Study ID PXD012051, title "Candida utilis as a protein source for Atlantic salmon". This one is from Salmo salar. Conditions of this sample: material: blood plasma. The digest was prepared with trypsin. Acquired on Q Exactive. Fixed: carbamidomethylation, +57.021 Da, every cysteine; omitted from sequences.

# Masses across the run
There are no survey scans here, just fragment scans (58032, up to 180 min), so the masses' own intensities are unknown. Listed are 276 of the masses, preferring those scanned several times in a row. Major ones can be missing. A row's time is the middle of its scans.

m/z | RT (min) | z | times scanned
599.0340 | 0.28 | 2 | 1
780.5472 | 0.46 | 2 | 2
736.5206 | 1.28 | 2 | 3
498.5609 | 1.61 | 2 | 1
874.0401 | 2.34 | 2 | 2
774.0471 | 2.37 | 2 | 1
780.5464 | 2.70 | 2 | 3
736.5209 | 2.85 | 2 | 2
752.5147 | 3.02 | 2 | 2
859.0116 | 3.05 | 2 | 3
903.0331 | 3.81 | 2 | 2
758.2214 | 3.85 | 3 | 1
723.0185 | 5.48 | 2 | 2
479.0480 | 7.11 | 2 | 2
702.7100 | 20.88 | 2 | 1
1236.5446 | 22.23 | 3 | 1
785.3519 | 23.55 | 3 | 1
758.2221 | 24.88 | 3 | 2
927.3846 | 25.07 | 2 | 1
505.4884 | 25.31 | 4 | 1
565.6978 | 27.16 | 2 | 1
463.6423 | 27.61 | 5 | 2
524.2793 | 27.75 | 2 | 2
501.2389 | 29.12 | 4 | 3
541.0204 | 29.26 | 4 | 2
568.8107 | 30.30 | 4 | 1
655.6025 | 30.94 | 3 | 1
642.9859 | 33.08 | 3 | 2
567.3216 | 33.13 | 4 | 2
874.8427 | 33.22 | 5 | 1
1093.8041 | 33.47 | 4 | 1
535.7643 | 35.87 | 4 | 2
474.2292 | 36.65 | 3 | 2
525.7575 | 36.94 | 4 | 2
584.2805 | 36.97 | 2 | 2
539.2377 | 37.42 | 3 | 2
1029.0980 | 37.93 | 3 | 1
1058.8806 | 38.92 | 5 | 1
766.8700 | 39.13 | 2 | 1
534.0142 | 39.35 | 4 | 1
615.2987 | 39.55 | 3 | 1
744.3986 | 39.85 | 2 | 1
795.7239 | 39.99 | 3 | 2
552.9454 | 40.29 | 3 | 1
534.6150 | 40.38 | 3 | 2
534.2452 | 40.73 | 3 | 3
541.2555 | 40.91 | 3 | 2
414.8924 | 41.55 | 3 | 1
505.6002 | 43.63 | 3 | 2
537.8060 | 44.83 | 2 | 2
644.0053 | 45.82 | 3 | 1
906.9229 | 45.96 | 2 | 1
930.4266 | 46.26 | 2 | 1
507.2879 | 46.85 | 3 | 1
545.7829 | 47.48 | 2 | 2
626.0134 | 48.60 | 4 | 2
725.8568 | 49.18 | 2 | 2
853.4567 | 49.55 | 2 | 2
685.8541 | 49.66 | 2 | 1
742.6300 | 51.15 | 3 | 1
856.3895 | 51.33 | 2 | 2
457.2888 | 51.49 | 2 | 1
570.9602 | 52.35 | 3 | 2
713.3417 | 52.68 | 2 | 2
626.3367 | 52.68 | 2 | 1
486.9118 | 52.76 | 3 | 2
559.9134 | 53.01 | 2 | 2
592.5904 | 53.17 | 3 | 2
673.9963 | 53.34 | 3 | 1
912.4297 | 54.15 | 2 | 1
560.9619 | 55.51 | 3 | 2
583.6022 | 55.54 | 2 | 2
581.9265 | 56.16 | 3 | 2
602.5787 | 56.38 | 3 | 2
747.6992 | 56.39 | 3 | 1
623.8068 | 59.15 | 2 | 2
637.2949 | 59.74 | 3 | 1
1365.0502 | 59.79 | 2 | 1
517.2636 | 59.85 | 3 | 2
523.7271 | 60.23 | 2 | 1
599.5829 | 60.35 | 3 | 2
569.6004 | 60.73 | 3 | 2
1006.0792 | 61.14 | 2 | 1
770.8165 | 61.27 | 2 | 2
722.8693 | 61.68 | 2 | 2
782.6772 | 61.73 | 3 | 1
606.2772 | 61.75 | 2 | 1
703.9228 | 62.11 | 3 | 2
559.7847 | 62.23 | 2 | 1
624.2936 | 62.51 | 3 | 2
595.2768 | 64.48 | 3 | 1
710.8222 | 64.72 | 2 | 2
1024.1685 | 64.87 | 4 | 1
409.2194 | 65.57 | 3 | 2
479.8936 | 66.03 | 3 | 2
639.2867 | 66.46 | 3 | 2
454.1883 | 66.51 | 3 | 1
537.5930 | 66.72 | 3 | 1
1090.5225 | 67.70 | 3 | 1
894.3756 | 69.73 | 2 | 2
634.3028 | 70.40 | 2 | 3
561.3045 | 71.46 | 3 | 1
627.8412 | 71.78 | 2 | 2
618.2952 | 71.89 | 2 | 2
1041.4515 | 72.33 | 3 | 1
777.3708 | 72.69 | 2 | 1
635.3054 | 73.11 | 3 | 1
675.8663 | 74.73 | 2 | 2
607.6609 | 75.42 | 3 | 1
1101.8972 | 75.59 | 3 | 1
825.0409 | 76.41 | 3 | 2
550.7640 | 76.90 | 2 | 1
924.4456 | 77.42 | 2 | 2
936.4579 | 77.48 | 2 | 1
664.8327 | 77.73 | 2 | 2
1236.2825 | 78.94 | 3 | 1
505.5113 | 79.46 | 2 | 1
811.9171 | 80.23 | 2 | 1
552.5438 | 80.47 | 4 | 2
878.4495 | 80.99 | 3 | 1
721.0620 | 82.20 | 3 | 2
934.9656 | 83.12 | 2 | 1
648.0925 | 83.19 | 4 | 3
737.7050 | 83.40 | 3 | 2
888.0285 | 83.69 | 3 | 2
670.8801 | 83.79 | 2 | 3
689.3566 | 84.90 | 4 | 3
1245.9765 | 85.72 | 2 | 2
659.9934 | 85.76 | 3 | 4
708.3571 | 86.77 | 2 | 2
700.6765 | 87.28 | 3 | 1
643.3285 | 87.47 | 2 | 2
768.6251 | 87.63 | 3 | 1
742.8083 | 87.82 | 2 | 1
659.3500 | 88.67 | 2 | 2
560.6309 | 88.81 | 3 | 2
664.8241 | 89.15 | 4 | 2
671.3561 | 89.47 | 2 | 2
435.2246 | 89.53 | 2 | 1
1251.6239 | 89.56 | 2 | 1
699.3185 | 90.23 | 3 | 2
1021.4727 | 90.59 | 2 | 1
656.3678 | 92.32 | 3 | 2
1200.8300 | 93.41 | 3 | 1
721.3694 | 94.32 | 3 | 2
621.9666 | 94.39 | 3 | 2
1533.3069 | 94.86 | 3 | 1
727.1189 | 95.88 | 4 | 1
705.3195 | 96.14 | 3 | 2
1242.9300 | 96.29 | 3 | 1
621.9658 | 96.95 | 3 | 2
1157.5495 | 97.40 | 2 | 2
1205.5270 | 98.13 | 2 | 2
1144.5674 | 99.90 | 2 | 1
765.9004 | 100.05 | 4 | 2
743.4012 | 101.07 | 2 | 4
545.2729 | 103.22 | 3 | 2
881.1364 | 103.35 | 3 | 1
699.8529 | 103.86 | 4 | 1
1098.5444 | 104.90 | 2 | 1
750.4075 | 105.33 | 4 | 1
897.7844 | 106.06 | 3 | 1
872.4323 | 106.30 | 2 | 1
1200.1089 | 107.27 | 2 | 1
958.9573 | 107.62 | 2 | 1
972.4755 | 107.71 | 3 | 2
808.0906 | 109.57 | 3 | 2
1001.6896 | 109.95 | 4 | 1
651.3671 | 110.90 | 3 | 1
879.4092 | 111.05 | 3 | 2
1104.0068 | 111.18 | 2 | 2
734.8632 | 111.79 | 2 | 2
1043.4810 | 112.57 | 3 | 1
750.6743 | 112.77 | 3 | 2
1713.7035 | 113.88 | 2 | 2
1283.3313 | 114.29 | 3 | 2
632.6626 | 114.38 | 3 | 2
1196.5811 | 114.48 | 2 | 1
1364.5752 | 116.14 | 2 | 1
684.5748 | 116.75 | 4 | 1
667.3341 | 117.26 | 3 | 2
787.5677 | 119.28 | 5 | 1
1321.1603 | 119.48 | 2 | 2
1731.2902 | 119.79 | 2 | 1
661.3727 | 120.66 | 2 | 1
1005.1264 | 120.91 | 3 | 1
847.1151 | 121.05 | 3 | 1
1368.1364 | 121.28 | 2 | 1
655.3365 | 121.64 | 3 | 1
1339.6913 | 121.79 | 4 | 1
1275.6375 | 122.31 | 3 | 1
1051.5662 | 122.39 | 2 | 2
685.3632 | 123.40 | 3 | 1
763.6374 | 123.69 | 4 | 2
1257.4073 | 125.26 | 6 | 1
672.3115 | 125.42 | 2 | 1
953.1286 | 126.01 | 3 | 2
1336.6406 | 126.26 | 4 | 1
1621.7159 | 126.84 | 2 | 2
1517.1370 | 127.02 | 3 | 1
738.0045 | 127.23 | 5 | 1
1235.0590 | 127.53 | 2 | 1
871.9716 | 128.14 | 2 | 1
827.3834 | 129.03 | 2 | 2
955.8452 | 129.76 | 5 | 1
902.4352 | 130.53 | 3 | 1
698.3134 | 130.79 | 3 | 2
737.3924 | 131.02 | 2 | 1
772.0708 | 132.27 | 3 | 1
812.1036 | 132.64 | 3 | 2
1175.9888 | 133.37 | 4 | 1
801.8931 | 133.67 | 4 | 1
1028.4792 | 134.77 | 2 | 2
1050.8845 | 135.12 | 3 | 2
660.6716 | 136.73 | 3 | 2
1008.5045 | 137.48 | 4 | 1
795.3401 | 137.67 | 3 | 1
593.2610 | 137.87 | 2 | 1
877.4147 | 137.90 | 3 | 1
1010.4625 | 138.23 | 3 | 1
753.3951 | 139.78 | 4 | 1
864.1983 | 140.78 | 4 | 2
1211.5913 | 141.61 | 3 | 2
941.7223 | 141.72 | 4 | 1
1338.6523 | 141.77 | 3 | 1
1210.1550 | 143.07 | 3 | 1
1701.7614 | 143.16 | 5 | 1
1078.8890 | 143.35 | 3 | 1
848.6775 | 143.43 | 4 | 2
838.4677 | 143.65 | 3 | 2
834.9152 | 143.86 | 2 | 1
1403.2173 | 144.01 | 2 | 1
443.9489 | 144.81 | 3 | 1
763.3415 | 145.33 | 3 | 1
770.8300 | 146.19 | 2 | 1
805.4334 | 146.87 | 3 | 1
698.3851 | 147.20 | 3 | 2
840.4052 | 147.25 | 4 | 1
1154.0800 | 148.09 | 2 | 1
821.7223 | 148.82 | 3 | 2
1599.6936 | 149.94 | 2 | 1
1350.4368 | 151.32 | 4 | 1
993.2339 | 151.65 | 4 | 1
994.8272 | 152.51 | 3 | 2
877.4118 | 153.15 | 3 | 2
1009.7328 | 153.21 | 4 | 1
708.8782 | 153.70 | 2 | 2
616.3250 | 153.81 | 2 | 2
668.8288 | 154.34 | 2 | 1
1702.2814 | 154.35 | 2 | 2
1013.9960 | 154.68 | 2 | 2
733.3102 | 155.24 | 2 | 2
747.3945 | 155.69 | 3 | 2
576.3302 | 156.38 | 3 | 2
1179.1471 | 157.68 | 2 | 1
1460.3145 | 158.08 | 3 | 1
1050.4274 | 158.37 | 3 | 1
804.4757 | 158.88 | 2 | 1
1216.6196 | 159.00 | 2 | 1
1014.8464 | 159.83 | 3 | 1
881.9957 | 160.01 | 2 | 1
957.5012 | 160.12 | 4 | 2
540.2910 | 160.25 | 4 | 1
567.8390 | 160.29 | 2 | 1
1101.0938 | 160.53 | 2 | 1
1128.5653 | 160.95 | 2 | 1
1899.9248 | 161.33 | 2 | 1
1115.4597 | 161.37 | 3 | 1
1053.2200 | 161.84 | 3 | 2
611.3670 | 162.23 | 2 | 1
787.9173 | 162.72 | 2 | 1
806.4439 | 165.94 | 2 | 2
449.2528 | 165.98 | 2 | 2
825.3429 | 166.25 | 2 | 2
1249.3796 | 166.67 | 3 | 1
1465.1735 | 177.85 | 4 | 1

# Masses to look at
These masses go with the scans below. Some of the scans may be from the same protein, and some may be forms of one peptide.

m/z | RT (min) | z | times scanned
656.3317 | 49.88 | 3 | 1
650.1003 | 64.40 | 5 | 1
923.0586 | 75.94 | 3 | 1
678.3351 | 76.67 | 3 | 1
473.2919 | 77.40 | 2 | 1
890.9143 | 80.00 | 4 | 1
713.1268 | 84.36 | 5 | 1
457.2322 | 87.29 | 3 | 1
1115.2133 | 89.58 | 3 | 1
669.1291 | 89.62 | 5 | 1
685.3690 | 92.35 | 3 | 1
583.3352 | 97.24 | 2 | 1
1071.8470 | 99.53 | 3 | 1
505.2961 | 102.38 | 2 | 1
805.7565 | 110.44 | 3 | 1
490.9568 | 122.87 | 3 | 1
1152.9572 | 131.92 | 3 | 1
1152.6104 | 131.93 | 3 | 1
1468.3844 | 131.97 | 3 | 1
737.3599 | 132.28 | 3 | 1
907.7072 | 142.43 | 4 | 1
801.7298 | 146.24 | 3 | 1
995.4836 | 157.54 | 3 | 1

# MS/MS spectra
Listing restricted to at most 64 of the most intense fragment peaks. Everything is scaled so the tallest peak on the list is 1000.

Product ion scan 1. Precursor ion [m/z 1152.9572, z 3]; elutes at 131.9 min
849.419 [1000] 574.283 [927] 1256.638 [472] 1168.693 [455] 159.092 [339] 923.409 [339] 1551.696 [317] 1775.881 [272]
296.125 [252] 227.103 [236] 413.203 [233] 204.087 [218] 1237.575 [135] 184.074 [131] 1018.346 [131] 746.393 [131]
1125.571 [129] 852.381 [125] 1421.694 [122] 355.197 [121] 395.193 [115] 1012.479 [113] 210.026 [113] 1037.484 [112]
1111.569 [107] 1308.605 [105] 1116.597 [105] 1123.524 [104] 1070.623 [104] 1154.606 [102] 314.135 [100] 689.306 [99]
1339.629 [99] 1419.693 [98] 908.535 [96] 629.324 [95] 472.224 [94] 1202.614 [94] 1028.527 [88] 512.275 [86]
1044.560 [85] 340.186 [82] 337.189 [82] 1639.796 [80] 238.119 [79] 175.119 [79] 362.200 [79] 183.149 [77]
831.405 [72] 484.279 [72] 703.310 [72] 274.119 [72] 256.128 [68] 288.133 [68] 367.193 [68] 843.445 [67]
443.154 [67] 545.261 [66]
Plausible peptides:
- FIKDPIEILVPESVVPGTVLASNIAYDPDNTK isolated at M+2 [good]
Source protein: Cadherin-15 (LOC106587258, A0A1S3PTJ3)
Interpreted peaks:
574.283 y5+
1168.693 b10+
923.409 y8+
1775.881 y17+
296.125 int(PES-H2O)
413.203 int(VPES)
1237.575 y11+
852.381 y7+
1421.694 y13+
355.197 int(VPGT)
1308.605 y12+
314.135 int(PES)
689.306 y6+
512.275 int(PESVV)
340.186 int(PIE)
238.119 int(PGT-H2O)
362.200 y3+
831.405 y16-NH3++
256.128 int(PGT)
843.445 b7+

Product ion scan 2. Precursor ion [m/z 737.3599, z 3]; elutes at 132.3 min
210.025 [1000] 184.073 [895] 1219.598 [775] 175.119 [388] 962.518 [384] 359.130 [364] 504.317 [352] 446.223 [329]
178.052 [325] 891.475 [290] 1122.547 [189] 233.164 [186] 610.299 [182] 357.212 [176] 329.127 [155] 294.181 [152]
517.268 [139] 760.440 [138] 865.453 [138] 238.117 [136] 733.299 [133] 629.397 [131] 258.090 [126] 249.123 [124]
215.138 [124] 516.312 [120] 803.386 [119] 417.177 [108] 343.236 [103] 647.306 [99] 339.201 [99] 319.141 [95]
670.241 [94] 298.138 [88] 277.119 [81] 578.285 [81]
Plausible peptides:
- EFLGATDSAVPCAMMLELVR [good]
Source protein: Glutaminyl-peptide cyclotransferase (LOC106610795, A0A1S3SNE3)
Interpreted peaks:
1219.598 y10+
175.119 y1+
962.518 y8+
891.475 y7+
1122.547 y9+
610.299 y10++
329.127 int(PCA)
760.440 y6+
629.397 y5+
249.123 a2+
516.312 y4+
277.119 b2+

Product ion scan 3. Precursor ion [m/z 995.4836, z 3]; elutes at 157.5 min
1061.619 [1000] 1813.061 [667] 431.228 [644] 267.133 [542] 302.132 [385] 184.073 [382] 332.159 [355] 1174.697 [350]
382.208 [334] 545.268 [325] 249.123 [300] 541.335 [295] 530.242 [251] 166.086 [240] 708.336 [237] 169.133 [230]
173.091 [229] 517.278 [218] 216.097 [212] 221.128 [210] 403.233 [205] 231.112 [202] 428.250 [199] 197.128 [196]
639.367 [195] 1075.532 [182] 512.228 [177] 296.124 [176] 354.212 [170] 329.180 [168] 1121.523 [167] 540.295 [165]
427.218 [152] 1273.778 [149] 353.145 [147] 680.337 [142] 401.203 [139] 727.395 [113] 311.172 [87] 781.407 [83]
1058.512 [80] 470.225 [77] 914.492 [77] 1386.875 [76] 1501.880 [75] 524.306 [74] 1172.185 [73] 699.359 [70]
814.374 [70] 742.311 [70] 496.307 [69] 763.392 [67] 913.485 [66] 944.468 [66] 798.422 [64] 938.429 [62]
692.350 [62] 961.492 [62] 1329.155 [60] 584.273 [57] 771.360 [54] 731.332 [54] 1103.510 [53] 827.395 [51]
Plausible peptides:
- VITNIGEAYNPDTGVFTAPVGGAYYFTF [good]
Source protein: Cerebellin-2 (LOC123727253, A0ABM3CYA5)
Interpreted peaks:
267.133 y2+
382.208 int(PVGGA)
545.268 int(PVGGAY)
249.123 y2-H2O+
541.335 b5+
166.086 y1+
428.250 b4+
1075.532 b10+
329.180 int(ITN)
1121.523 y10+
727.395 b7+
311.172 int(PVGG)
781.407 b8-NH3+
1058.512 b10-NH3+
470.225 int(PDTGV)
524.306 b5-NH3+
944.468 b9-NH3+
798.422 b8+
961.492 b9+
1103.510 y10-H2O+

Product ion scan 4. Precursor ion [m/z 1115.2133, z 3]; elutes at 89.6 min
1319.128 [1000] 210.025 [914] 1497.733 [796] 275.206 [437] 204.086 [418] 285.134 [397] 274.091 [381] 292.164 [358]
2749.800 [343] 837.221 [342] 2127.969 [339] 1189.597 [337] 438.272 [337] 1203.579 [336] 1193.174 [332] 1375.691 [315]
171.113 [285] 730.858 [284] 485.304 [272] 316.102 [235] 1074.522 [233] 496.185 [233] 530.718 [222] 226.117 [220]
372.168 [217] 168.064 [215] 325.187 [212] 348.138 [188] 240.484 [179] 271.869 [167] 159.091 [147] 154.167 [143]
Plausible peptides:
- VAFSTSLMVNDEHYHLGPFDENTTVVYKK isolated at M+2 [tentative]
Source protein: Cerebellin-2 (LOC123727253, A0ABM3CYA5), if the peptide is right
Interpreted peaks:
1497.733 y13+
275.206 y2+
2127.969 b19-H2O+
438.272 y3+
1203.579 y20++
171.113 b2+

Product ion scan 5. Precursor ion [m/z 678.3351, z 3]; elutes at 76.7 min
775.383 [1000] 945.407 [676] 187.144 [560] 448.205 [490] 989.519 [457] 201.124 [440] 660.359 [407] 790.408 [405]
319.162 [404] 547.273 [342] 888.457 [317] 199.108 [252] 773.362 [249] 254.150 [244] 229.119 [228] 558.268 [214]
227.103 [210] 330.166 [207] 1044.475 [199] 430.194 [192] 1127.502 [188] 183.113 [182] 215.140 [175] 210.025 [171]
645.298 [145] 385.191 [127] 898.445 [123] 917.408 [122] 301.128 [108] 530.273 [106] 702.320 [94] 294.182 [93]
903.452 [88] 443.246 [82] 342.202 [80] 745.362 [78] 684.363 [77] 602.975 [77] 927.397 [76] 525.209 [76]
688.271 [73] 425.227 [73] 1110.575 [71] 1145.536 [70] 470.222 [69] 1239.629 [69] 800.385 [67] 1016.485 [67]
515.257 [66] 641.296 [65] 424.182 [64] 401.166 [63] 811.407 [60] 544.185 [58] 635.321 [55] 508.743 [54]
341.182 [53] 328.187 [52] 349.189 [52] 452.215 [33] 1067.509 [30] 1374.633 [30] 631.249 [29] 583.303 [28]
Plausible peptides:
- SGIYHSGAN(+0.98)GVTLDLVEGDK [good]
Source protein: Cerebellin-2 (LOC123727253, A0ABM3CYA5)
Interpreted peaks:
775.383 y7+
945.407 b10+
187.144 int(TL-CO)
448.205 y4+
989.519 y9+
201.124 int(VT)
660.359 y6+
319.162 y3+
547.273 y5+
773.362 b8+
229.119 int(LD)
558.268 b5+
330.166 int(TLD)
1044.475 b11+
430.194 y4-H2O+
1127.502 b12-H2O+
183.113 int(VT-H2O)
215.140 int(TL)
645.298 b6+
917.408 a10+
301.128 int(YH)
530.273 a5+
702.320 b7+
342.202 int(LDL)
745.362 a8+
927.397 b10-H2O+
1145.536 b12+
1016.485 a11+
401.166 int(VEGD)
328.187 int(DLV)

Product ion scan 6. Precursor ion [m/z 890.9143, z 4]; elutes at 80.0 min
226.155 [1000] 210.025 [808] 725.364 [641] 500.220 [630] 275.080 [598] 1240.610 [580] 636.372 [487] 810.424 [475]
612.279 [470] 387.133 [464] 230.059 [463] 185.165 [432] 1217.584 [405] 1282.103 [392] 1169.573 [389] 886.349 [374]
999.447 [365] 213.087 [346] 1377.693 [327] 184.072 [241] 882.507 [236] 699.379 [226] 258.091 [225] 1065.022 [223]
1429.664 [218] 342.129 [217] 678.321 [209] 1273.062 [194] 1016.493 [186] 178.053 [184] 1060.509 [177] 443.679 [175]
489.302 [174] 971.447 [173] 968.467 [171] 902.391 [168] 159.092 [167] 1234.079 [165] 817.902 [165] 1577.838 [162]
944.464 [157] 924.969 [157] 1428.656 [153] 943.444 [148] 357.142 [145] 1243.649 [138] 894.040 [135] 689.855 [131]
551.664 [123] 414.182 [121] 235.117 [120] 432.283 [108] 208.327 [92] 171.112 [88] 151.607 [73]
Plausible peptides:
- CNPKPCELPDETANGHYSIHAGDDFVFGATIK [good]
Source protein: Complement factor H (cfhl5, A0ABM3CBB4)
Interpreted peaks:
725.364 int(PKPCEL)
500.220 b4+
275.080 b2+
1240.610 y12+
636.372 y6+
612.279 int(PKPCE)
387.133 int(PCE)
1169.573 y11+
886.349 b7+
999.447 b8+
1377.693 y13+
882.507 y8+
342.129 int(PDE)
1273.062 y24-NH3++
1016.493 y19-NH3++
1060.509 y20++
443.679 b7++
489.302 y5+
971.447 a8+
902.391 b16-NH3++
432.283 y4+

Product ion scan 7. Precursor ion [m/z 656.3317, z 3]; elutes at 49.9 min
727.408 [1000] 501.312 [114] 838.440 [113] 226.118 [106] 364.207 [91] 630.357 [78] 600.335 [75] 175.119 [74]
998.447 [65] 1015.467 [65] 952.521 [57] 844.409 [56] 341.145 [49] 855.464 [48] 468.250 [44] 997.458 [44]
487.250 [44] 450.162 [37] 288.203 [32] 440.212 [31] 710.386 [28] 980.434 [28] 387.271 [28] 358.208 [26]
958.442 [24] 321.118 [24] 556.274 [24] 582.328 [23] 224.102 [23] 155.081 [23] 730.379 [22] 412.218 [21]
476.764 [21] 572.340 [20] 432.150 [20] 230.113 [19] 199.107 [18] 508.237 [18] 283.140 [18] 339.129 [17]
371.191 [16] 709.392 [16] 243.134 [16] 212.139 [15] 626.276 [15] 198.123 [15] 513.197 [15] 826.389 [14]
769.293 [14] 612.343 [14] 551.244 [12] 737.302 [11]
Plausible peptides:
- KTQELEDNGPQPENVLR [fair]
Interpreted peaks:
727.408 y6+
501.312 y4+
838.440 y7-NH3+
226.118 int(PQ)
364.207 y6++
630.357 y5+
600.335 b5+
175.119 y1+
998.447 b9-NH3+
1015.467 b9+
952.521 y8+
844.409 b7+
341.145 int(PEN)
855.464 y7+
468.250 y8-NH3++
997.458 b9-H2O+
487.250 b4+
288.203 y2+
440.212 int(PENV)
710.386 y6-NH3+
387.271 y3+
358.208 b3+
958.442 b8+
582.328 b5-H2O+
155.081 int(GP)
476.764 y8++
572.340 a5+
230.113 int(TQ)
508.237 b9++
283.140 int(GPQ)
371.191 int(QEL)
709.392 y6-H2O+
243.134 int(EL)
212.139 b2-H2O+
198.123 int(PQ-CO)
826.389 b7-H2O+
612.343 y5-H2O+

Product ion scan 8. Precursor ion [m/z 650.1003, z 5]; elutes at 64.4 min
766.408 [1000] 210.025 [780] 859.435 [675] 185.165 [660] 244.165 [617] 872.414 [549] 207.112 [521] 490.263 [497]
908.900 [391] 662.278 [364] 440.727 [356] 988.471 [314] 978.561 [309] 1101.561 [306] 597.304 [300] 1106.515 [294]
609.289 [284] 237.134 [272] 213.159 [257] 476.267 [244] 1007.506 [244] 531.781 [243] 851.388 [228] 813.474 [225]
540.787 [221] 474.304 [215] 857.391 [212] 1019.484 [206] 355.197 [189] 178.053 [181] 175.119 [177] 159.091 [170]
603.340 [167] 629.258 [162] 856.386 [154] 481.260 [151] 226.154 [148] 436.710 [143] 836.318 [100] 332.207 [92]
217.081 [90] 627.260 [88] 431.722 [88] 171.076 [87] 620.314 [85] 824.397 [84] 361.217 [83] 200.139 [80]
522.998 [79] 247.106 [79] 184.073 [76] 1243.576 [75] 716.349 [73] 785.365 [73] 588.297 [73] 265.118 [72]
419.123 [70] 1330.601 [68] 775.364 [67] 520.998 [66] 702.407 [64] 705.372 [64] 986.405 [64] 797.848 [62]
Plausible peptides:
- HVLKGESEVTCSTN(+0.98)GQWSHSFPICEEPK isolated at M+2 [good]
Source protein: Complement factor H (cfhl5, A0ABM3CBB4)
Interpreted peaks:
244.165 y2+
872.414 y7+
490.263 b9++
908.900 y15++
662.278 y5+
440.727 b8++
1106.515 y9+
237.134 b2+
531.781 b10-H2O++
851.388 y14++
540.787 b10++
1019.484 y8+
355.197 y3-H2O+
159.091 imm. W
629.258 int(PICEE)
856.386 b16-NH3++
481.260 b9-H2O++
226.154 y2-H2O+
436.710 y7++
332.207 b3-H2O+
431.722 b8-H2O++
1243.576 y10+
419.123 int(CEE)
1330.601 y11+
775.364 y6+

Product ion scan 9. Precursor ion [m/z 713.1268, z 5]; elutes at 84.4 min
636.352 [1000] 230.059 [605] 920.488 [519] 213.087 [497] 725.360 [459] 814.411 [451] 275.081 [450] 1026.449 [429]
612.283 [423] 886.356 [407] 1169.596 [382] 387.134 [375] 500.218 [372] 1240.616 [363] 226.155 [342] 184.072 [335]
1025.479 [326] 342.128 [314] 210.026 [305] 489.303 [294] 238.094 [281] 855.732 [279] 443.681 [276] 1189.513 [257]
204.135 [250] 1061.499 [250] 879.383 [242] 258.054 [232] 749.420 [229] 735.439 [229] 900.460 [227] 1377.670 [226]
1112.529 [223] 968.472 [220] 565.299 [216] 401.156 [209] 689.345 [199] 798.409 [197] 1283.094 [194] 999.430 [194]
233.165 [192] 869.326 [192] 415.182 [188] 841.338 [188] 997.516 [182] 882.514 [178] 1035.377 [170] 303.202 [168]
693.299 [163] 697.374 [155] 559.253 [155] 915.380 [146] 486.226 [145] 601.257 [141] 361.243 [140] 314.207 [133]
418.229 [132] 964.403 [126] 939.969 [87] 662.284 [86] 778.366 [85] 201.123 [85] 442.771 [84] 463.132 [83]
Relative to scan 6, the neutral mass is about 0.97 Da heavier. Shared peaks include scan 6's b7+, b7++, b8+, y5+, y8+, y11+, y12+ and y13+.
Plausible peptides:
- CNPKPCELPDETAN(+0.98)GHYSIHAGDDFVFGATIK [good]
Source protein: Complement factor H (cfhl5, A0ABM3CBB4)
Interpreted peaks:
725.360 int(PKPCEL)
275.081 b2+
612.283 int(PKPCE)
886.356 b7+
1169.596 y11+
387.134 int(PCE)
500.218 b8++
1240.616 y12+
1025.479 y19++
342.128 int(PDE)
489.303 y5+
443.681 b7++
258.054 b2-NH3+
735.439 y7+
1377.670 y13+
689.345 y13++
999.430 b8+
869.326 b7-NH3+
997.516 y9+
882.514 y8+
361.243 y3+
662.284 b17+++

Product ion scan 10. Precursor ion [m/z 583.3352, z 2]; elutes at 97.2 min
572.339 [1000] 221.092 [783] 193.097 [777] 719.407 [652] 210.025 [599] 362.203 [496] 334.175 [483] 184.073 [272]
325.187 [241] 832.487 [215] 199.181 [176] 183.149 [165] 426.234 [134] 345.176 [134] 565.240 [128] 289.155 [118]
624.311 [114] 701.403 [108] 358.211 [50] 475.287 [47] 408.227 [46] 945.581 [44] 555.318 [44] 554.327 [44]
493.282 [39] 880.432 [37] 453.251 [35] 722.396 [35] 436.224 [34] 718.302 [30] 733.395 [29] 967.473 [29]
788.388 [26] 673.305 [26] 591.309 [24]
Plausible peptides:
- GYLLFPINTK [firm]
Source protein: Cerebellin-2 (LOC123727253, A0ABM3CYA5)
Interpreted peaks:
572.339 y5+
221.092 b2+
193.097 a2+
719.407 y6+
362.203 y3+
334.175 b3+
325.187 int(PIN)
832.487 y7+
426.234 int(PINT)
345.176 y3-NH3+
701.403 y6-H2O+
358.211 int(LFP)
475.287 y4+
945.581 y8+
555.318 y5-NH3+
554.327 y5-H2O+

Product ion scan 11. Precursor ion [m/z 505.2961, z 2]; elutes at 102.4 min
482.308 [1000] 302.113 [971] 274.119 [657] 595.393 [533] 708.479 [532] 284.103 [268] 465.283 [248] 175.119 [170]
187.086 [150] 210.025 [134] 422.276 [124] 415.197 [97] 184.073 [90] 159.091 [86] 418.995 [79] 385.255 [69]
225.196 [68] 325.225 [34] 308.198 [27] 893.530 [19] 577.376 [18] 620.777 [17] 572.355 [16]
Plausible peptides:
- DWIIPPIR [firm]
Source protein: Cadherin-15 (LOC106587258, A0A1S3PTJ3)
Interpreted peaks:
482.308 y4+
302.113 b2+
274.119 a2+
595.393 y5+
708.479 y6+
284.103 b2-H2O+
465.283 y4-NH3+
175.119 y1+
415.197 b3+
159.091 imm. W
385.255 y3+
308.198 int(IPP)

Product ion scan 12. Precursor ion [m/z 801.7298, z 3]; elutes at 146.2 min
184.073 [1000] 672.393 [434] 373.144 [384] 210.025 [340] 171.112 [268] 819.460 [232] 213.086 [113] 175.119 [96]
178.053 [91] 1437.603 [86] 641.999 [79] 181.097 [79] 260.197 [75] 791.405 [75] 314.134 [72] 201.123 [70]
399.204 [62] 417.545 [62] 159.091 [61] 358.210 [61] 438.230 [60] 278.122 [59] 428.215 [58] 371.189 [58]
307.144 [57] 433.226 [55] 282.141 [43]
Plausible peptides: unassigned

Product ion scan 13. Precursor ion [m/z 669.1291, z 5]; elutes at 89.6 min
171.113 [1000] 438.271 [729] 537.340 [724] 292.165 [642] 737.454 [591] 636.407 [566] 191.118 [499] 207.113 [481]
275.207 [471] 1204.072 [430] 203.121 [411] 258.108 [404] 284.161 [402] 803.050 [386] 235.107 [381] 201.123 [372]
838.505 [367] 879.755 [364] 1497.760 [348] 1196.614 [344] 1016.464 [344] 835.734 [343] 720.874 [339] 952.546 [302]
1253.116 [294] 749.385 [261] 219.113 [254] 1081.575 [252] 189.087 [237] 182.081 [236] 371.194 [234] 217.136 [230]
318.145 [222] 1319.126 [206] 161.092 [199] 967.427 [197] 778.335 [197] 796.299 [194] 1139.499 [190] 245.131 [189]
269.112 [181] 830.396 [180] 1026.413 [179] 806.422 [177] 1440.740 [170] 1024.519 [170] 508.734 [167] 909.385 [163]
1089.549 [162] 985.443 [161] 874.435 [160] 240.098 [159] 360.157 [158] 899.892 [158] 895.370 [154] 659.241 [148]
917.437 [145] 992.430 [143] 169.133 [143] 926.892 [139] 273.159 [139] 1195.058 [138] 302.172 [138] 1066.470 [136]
Plausible peptides:
- VAFSTSLMVNDEHYHLGPFDENTTVVYKK [firm]
Source protein: Cerebellin-2 (LOC123727253, A0ABM3CYA5)
Interpreted peaks:
171.113 b2+
438.271 y3+
537.340 y4+
737.454 y6+
636.407 y5+
275.207 y2+
284.161 int(TSL-H2O)
838.505 y7+
1497.760 y13+
1196.614 y10+
835.734 y21+++
720.874 y12++
952.546 y8+
1253.116 y21++
749.385 y13++
1081.575 y9+
1440.740 y12+
1024.519 y17++
360.157 int(PFD)
1195.058 y20-NH3++
302.172 int(TSL)

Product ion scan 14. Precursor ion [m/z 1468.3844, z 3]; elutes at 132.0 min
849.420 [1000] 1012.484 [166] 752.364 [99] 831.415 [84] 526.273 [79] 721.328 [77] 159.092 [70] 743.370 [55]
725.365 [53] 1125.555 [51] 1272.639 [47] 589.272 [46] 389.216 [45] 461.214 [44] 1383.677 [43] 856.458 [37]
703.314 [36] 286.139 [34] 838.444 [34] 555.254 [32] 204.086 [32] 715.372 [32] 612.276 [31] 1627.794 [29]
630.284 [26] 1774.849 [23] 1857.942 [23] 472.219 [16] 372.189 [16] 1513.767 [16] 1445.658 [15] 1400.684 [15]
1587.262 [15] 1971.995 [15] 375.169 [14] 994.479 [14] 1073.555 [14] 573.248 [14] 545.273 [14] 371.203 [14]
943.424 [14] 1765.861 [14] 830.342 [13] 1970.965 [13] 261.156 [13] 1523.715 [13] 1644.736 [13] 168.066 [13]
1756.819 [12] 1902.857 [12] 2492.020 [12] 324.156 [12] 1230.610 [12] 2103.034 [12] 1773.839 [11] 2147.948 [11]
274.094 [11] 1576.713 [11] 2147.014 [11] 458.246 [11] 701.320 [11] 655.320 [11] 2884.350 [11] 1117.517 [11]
Plausible peptides:
- DGIWTGLITCLKPCTVDEQLMNTQNIQFLYPPEHQNK isolated at M+1 [good]
Source protein: Complement factor H (cfhl5, A0ABM3CBB4)
Interpreted peaks:
849.420 y7+
1012.484 y8+
752.364 y6+
831.415 y7-H2O+
526.273 y4+
159.092 imm. W
743.370 b7+
725.365 b7-H2O+
1125.555 y9+
1272.639 y10+
589.272 int(PPEHQ)
389.216 y3+
461.214 int(PPEH)
1383.677 y11-NH3+
856.458 b8+
703.314 int(PPEHQN)
286.139 b3+
838.444 b8-H2O+
555.254 b5-H2O+
715.372 a7+
612.276 b6-H2O+
1627.794 y13+
630.284 b6+
472.219 b4+
372.189 y3-NH3+
1513.767 y12+
1400.684 y11+
375.169 int(ITC)
994.479 y8-H2O+
371.203 y3-H2O+
1970.965 y16+
261.156 y2+
324.156 int(PPE)
1230.610 b11+
1773.839 y29++
655.320 y5+
1117.517 b10+

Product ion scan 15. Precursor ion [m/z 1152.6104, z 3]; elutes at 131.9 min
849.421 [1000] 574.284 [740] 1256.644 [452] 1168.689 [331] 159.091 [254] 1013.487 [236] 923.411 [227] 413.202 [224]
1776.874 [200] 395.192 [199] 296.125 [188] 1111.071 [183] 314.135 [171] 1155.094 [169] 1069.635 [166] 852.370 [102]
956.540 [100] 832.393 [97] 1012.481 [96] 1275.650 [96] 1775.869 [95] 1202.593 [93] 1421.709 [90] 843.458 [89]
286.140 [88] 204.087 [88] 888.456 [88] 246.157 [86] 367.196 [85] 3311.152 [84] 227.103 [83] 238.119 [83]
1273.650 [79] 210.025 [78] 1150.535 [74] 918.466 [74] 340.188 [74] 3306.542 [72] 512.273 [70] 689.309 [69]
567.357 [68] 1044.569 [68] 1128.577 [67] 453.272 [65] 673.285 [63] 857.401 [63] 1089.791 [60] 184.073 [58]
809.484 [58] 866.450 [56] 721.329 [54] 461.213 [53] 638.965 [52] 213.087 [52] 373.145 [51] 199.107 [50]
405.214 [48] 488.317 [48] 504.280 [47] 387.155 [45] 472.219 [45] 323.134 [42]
Plausible peptides:
- FIKDPIEILVPESVVPGTVLASNIAYDPDNTK isolated at M+1 [good]
Source protein: Cadherin-15 (LOC106587258, A0A1S3PTJ3)
Interpreted peaks:
574.284 y5+
1168.689 b10+
923.411 y8+
413.202 int(VPES)
1776.874 y17+ isotope
296.125 int(PES-H2O)
314.135 int(PES)
1069.635 b9+
852.370 y7+
956.540 b8+
1775.869 y17+
1421.709 y13+
843.458 b7+
888.456 y17++
1150.535 y10+
340.188 int(PIE)
512.273 int(PESVV)
689.309 y6+
453.272 int(PIEI)
504.280 b4+

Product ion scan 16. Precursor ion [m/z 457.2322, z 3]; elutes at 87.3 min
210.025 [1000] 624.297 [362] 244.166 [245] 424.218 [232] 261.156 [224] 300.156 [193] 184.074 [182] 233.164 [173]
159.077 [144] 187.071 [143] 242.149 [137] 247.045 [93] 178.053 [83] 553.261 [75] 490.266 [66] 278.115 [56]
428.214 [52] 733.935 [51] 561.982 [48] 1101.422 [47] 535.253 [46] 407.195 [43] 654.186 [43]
Plausible peptides:
- DALQFAVAEYNK isolated at M+1 [firm]
Source protein: Cystatin (CYT, B5X6A6)
Interpreted peaks:
624.297 y5+
424.218 y3+
261.156 y2+
300.156 b3+
159.077 a2+
187.071 b2+
242.149 int(LQ)
553.261 y4+
278.115 int(YN)
428.214 b4+
535.253 y4-H2O+
407.195 y3-NH3+

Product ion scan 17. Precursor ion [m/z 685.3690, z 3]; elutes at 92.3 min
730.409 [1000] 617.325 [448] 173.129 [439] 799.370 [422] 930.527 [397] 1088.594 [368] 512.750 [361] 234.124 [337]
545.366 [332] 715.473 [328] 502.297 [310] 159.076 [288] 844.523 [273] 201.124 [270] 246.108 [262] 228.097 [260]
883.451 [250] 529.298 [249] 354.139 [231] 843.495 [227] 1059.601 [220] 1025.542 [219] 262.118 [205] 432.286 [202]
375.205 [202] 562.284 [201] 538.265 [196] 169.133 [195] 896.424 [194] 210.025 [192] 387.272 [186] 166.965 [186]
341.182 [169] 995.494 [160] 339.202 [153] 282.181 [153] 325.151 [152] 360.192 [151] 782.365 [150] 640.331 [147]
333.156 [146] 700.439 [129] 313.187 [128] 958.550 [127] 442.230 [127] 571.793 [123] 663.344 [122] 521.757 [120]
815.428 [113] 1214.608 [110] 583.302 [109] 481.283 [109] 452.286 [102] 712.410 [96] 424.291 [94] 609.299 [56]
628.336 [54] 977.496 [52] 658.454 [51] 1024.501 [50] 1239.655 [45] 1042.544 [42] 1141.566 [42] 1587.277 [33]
Plausible peptides:
- NFAIHTDPVTNEGILSVVK [firm]
Source protein: Cadherin-15 (LOC106587258, A0A1S3PTJ3)
Interpreted peaks:
173.129 y3++
799.370 b7+
234.124 a2+
545.366 y5+
715.473 y7+
844.523 y8+
354.139 int(HTD)
1059.601 y10+
262.118 b2+
432.286 y4+
896.424 b8+
995.494 b9+
333.156 b3+
958.550 y9+
583.302 b5+
977.496 b9-H2O+
658.454 y6+

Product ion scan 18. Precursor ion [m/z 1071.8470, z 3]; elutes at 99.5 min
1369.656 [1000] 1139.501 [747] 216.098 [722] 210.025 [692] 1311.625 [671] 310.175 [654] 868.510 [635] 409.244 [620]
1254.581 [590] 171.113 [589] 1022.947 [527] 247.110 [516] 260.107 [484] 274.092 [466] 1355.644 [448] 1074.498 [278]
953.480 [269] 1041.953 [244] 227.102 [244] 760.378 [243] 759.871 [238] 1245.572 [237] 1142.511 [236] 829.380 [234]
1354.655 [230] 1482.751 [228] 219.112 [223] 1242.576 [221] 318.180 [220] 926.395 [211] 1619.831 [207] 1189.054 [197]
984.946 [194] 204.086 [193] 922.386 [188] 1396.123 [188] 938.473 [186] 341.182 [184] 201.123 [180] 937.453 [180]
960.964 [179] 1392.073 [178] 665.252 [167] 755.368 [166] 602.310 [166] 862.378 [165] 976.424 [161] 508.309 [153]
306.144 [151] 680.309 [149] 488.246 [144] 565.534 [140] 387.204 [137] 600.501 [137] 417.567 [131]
Relative to scan 13, this peptide measures about 128.09 Da lighter. The peaks in common include that scan's b2+. Moved by the same mass: that scan's y3+ to 310.175 (y2+ here), y4+ to 409.244 (y3+ here), y5+ to 508.309 (y4+ here), y9+ to 953.480 (y8+ here), y13+ to 1369.656 (y12+ here).
Plausible peptides:
- VAFSTSLMVNDEHYHLGPFDENTTVVYK [good]
Source protein: Cerebellin-2 (LOC123727253, A0ABM3CYA5)
Interpreted peaks:
1369.656 y12+
310.175 y2+
409.244 y3+
1254.581 y21++
171.113 b2+
953.480 y8+
1245.572 y21-H2O++
1354.655 y23++
1482.751 y13+
318.180 b3+
1619.831 y14+
1189.054 y20++
508.309 y4+
306.144 int(AFS)
488.246 b5-H2O+
387.204 b4-H2O+

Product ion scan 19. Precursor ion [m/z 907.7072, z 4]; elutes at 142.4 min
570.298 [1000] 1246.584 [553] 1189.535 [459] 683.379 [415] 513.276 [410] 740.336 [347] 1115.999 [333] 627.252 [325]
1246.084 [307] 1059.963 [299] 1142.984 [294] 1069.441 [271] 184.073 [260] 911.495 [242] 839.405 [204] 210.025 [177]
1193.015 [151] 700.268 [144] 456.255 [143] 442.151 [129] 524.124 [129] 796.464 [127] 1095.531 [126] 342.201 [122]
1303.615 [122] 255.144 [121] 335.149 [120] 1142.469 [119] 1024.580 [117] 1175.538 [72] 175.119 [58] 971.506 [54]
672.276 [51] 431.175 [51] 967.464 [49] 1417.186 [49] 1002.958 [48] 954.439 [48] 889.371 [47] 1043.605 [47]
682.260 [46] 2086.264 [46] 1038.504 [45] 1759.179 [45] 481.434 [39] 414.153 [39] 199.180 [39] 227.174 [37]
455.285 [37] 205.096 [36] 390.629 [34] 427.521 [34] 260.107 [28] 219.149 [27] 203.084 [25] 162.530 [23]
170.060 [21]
Plausible peptides:
- MENTSHPPGATDTNELHGIDLFLLLDLIGGPSPR [good]
Source protein: Glutaminyl-peptide cyclotransferase (LOC106610795, A0A1S3SNE3)
Interpreted peaks:
570.298 y6+
1246.584 b23++ isotope
1189.535 b22++
683.379 y7+
513.276 y5+
1115.999 b21++
1246.084 b23++
911.495 y9+
700.268 b6+
456.255 y4+
796.464 y8+
342.201 y7++
255.144 y2-NH3+
1024.580 y10+
175.119 y1+
672.276 a6+
682.260 b6-H2O+
199.180 int(LL-CO)
227.174 int(LL)
455.285 int(LLLD)

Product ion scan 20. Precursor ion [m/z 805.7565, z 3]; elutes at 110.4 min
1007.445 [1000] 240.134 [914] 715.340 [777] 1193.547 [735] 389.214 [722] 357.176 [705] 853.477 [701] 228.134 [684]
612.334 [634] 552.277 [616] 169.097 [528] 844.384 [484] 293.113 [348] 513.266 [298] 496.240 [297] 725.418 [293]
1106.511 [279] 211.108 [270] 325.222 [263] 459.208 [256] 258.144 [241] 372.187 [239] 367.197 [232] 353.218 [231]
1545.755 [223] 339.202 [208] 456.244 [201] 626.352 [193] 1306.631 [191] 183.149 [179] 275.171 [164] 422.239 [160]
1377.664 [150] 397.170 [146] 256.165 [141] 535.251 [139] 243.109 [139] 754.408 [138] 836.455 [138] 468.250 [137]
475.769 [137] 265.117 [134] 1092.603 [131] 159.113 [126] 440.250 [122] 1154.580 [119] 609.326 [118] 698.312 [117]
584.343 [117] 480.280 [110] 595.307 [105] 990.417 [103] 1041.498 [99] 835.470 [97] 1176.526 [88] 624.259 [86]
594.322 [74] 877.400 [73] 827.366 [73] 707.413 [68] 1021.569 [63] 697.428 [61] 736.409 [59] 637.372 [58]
Plausible peptides: unidentified

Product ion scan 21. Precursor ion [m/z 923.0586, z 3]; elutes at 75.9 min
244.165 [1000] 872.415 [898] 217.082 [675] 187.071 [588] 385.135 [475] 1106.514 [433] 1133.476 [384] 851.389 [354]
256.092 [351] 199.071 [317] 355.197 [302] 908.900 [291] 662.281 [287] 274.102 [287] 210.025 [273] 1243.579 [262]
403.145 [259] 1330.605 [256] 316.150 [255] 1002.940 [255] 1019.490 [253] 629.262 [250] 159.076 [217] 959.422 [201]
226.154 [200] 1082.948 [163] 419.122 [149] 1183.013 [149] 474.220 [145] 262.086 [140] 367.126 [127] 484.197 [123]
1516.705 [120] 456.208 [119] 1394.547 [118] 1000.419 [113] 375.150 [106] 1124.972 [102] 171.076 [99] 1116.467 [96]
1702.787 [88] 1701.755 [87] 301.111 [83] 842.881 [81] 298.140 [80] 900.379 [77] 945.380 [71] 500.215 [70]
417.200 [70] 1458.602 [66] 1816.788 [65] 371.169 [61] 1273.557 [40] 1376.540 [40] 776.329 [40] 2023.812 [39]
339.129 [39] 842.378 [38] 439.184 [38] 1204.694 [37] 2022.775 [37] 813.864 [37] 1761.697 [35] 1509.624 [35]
Plausible peptides:
- GESEVTCSTN(+0.98)GQWSHSFPICEEPK [firm]
Source protein: Complement factor H (cfhl5, A0ABM3CBB4)
Interpreted peaks:
244.165 y2+
872.415 y7+
217.082 int(ES)
187.071 b2+
385.135 b4-H2O+
1106.514 y9+
851.389 y14++
256.092 b3-H2O+
199.071 int(ES-H2O)
355.197 y3-H2O+
908.900 y15++
662.281 y5+
274.102 b3+
1243.579 y10+
403.145 b4+
1330.605 y11+
316.150 int(SEV)
1002.940 y17++
1019.490 y8+
629.262 int(PICEE)
159.076 a2+
959.422 y16++
226.154 y2-H2O+
1082.948 y18++
419.122 int(CEE)
1183.013 y20++
262.086 int(TC)
484.197 b5-H2O+
1516.705 y12+
375.150 a4+
1124.972 y19-NH3++
1701.755 y14+
301.111 int(N(+0.98)GQ)
842.881 y14-NH3++
298.140 int(SEV-H2O)
900.379 y15-NH3++
500.215 int(PICE)
417.200 int(SEVT)
1816.788 y15+
842.378 y14-H2O++
813.864 y13-H2O++

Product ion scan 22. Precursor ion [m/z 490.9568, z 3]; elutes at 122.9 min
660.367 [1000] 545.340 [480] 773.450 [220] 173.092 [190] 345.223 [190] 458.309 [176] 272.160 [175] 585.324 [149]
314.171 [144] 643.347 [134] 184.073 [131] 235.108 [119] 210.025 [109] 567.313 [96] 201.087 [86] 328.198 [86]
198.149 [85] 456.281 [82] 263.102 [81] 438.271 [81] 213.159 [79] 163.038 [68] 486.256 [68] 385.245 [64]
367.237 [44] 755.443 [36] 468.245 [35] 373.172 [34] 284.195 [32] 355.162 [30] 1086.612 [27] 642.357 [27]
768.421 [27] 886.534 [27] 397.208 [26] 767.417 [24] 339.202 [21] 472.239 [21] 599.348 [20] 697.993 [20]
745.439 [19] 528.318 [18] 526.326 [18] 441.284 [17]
Plausible peptides:
- RMTPVLIREVTR [tentative]
- AELRVFRLQNPK [speculative]
Another sequence also explains some of the peaks.
Source protein: Glycylpeptide N-tetradecanoyltransferase (nmt1b, A0A1S3NFB7), if the peptide is right
Interpreted peaks for the leading candidate:
660.367 y5+
773.450 y6+
643.347 y5-NH3+
235.108 b4-NH3++
486.256 y4-H2O+
755.443 y6-H2O+
642.357 y5-H2O+
886.534 y7+

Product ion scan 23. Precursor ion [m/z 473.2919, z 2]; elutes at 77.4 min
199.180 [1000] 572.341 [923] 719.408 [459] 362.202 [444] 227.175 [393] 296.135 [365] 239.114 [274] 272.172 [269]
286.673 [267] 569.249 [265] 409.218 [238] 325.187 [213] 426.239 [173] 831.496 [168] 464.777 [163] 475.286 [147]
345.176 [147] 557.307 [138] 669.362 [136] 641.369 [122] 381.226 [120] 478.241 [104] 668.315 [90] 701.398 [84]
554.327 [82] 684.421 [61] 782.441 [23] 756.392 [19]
Relative to scan 10, the neutral mass is about 220.09 Da lighter. The peaks in common include that scan's y3+, y4+, y5+ and y6+.
Plausible peptides:
- LLFPINTK [firm]
Source protein: Cerebellin-2 (LOC123727253, A0ABM3CYA5)
Interpreted peaks:
199.180 a2+
572.341 y5+
719.408 y6+
362.202 y3+
227.175 b2+
286.673 y5++
325.187 int(PIN)
464.777 p-NH3++
475.286 y4+
345.176 y3-NH3+
701.398 y6-H2O+
554.327 y5-H2O+
782.441 b7-NH3+

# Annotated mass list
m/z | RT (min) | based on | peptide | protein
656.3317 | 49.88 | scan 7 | KTQELEDNGPQPENVLR (uncertain) | -
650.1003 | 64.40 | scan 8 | HVLKGESEVTCSTN(+0.98)GQWSHSFPICEEPK isolated at M+2 | cfhl5
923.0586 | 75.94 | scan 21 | GESEVTCSTN(+0.98)GQWSHSFPICEEPK | cfhl5
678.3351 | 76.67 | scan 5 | SGIYHSGAN(+0.98)GVTLDLVEGDK | Cerebellin-2 (A0ABM3CYA5)
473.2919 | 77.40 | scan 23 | LLFPINTK | Cerebellin-2 (A0ABM3CYA5)
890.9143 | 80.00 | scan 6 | CNPKPCELPDETANGHYSIHAGDDFVFGATIK | cfhl5
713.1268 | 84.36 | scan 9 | CNPKPCELPDETAN(+0.98)GHYSIHAGDDFVFGATIK | cfhl5
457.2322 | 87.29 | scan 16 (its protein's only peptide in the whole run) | DALQFAVAEYNK isolated at M+1 | CYT (rests on one peptide)
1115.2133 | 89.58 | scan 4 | VAFSTSLMVNDEHYHLGPFDENTTVVYKK isolated at M+2 (uncertain) | Cerebellin-2 (A0ABM3CYA5), if the peptide is right
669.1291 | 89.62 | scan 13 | VAFSTSLMVNDEHYHLGPFDENTTVVYKK | Cerebellin-2 (A0ABM3CYA5)
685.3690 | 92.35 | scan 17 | NFAIHTDPVTNEGILSVVK | Cadherin-15 (A0A1S3PTJ3)
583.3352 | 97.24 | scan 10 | GYLLFPINTK | Cerebellin-2 (A0ABM3CYA5)
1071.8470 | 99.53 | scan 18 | VAFSTSLMVNDEHYHLGPFDENTTVVYK | Cerebellin-2 (A0ABM3CYA5)
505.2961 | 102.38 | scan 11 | DWIIPPIR | Cadherin-15 (A0A1S3PTJ3)
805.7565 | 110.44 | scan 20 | unassigned | -
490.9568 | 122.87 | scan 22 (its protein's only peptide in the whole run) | RMTPVLIREVTR (uncertain) | nmt1b, if the peptide is right (rests on one peptide)
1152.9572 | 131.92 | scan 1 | FIKDPIEILVPESVVPGTVLASNIAYDPDNTK isolated at M+2 | Cadherin-15 (A0A1S3PTJ3)
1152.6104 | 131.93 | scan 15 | FIKDPIEILVPESVVPGTVLASNIAYDPDNTK isolated at M+1 | Cadherin-15 (A0A1S3PTJ3)
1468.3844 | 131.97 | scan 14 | DGIWTGLITCLKPCTVDEQLMNTQNIQFLYPPEHQNK isolated at M+1 | cfhl5
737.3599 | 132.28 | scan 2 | EFLGATDSAVPCAMMLELVR | Glutaminyl-peptide cyclotransferase (A0A1S3SNE3)
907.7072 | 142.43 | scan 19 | MENTSHPPGATDTNELHGIDLFLLLDLIGGPSPR | Glutaminyl-peptide cyclotransferase (A0A1S3SNE3)
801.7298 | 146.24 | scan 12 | unassigned | -
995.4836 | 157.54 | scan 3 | VITNIGEAYNPDTGVFTAPVGGAYYFTF | Cerebellin-2 (A0ABM3CYA5)

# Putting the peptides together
- Scans 1, 11, 15 and 17: 3 peptides of Cadherin-15 (LOC106587258, A0A1S3PTJ3). These scans cover residues 57-64, 326-344 and 393-424 of its 811 residues.
- Scans 2 and 19: 2 peptides of Glutaminyl-peptide cyclotransferase (LOC106610795, A0A1S3SNE3). These scans cover residues 183-202 and 250-283 of its 399 residues.
- Scans 3, 5, 10, 13, 18 and 23: 6 peptides of Cerebellin-2 (LOC123727253, A0ABM3CYA5). These scans cover residues 91-147, 179-198 and 220-229 of its 229 residues. Scan 4 may belong here too.
- Scans 6, 8, 9, 14 and 21: 4 peptides of Complement factor H (cfhl5, A0ABM3CBB4). These scans cover residues 98-129, 262-289 and 338-374 of its 415 residues.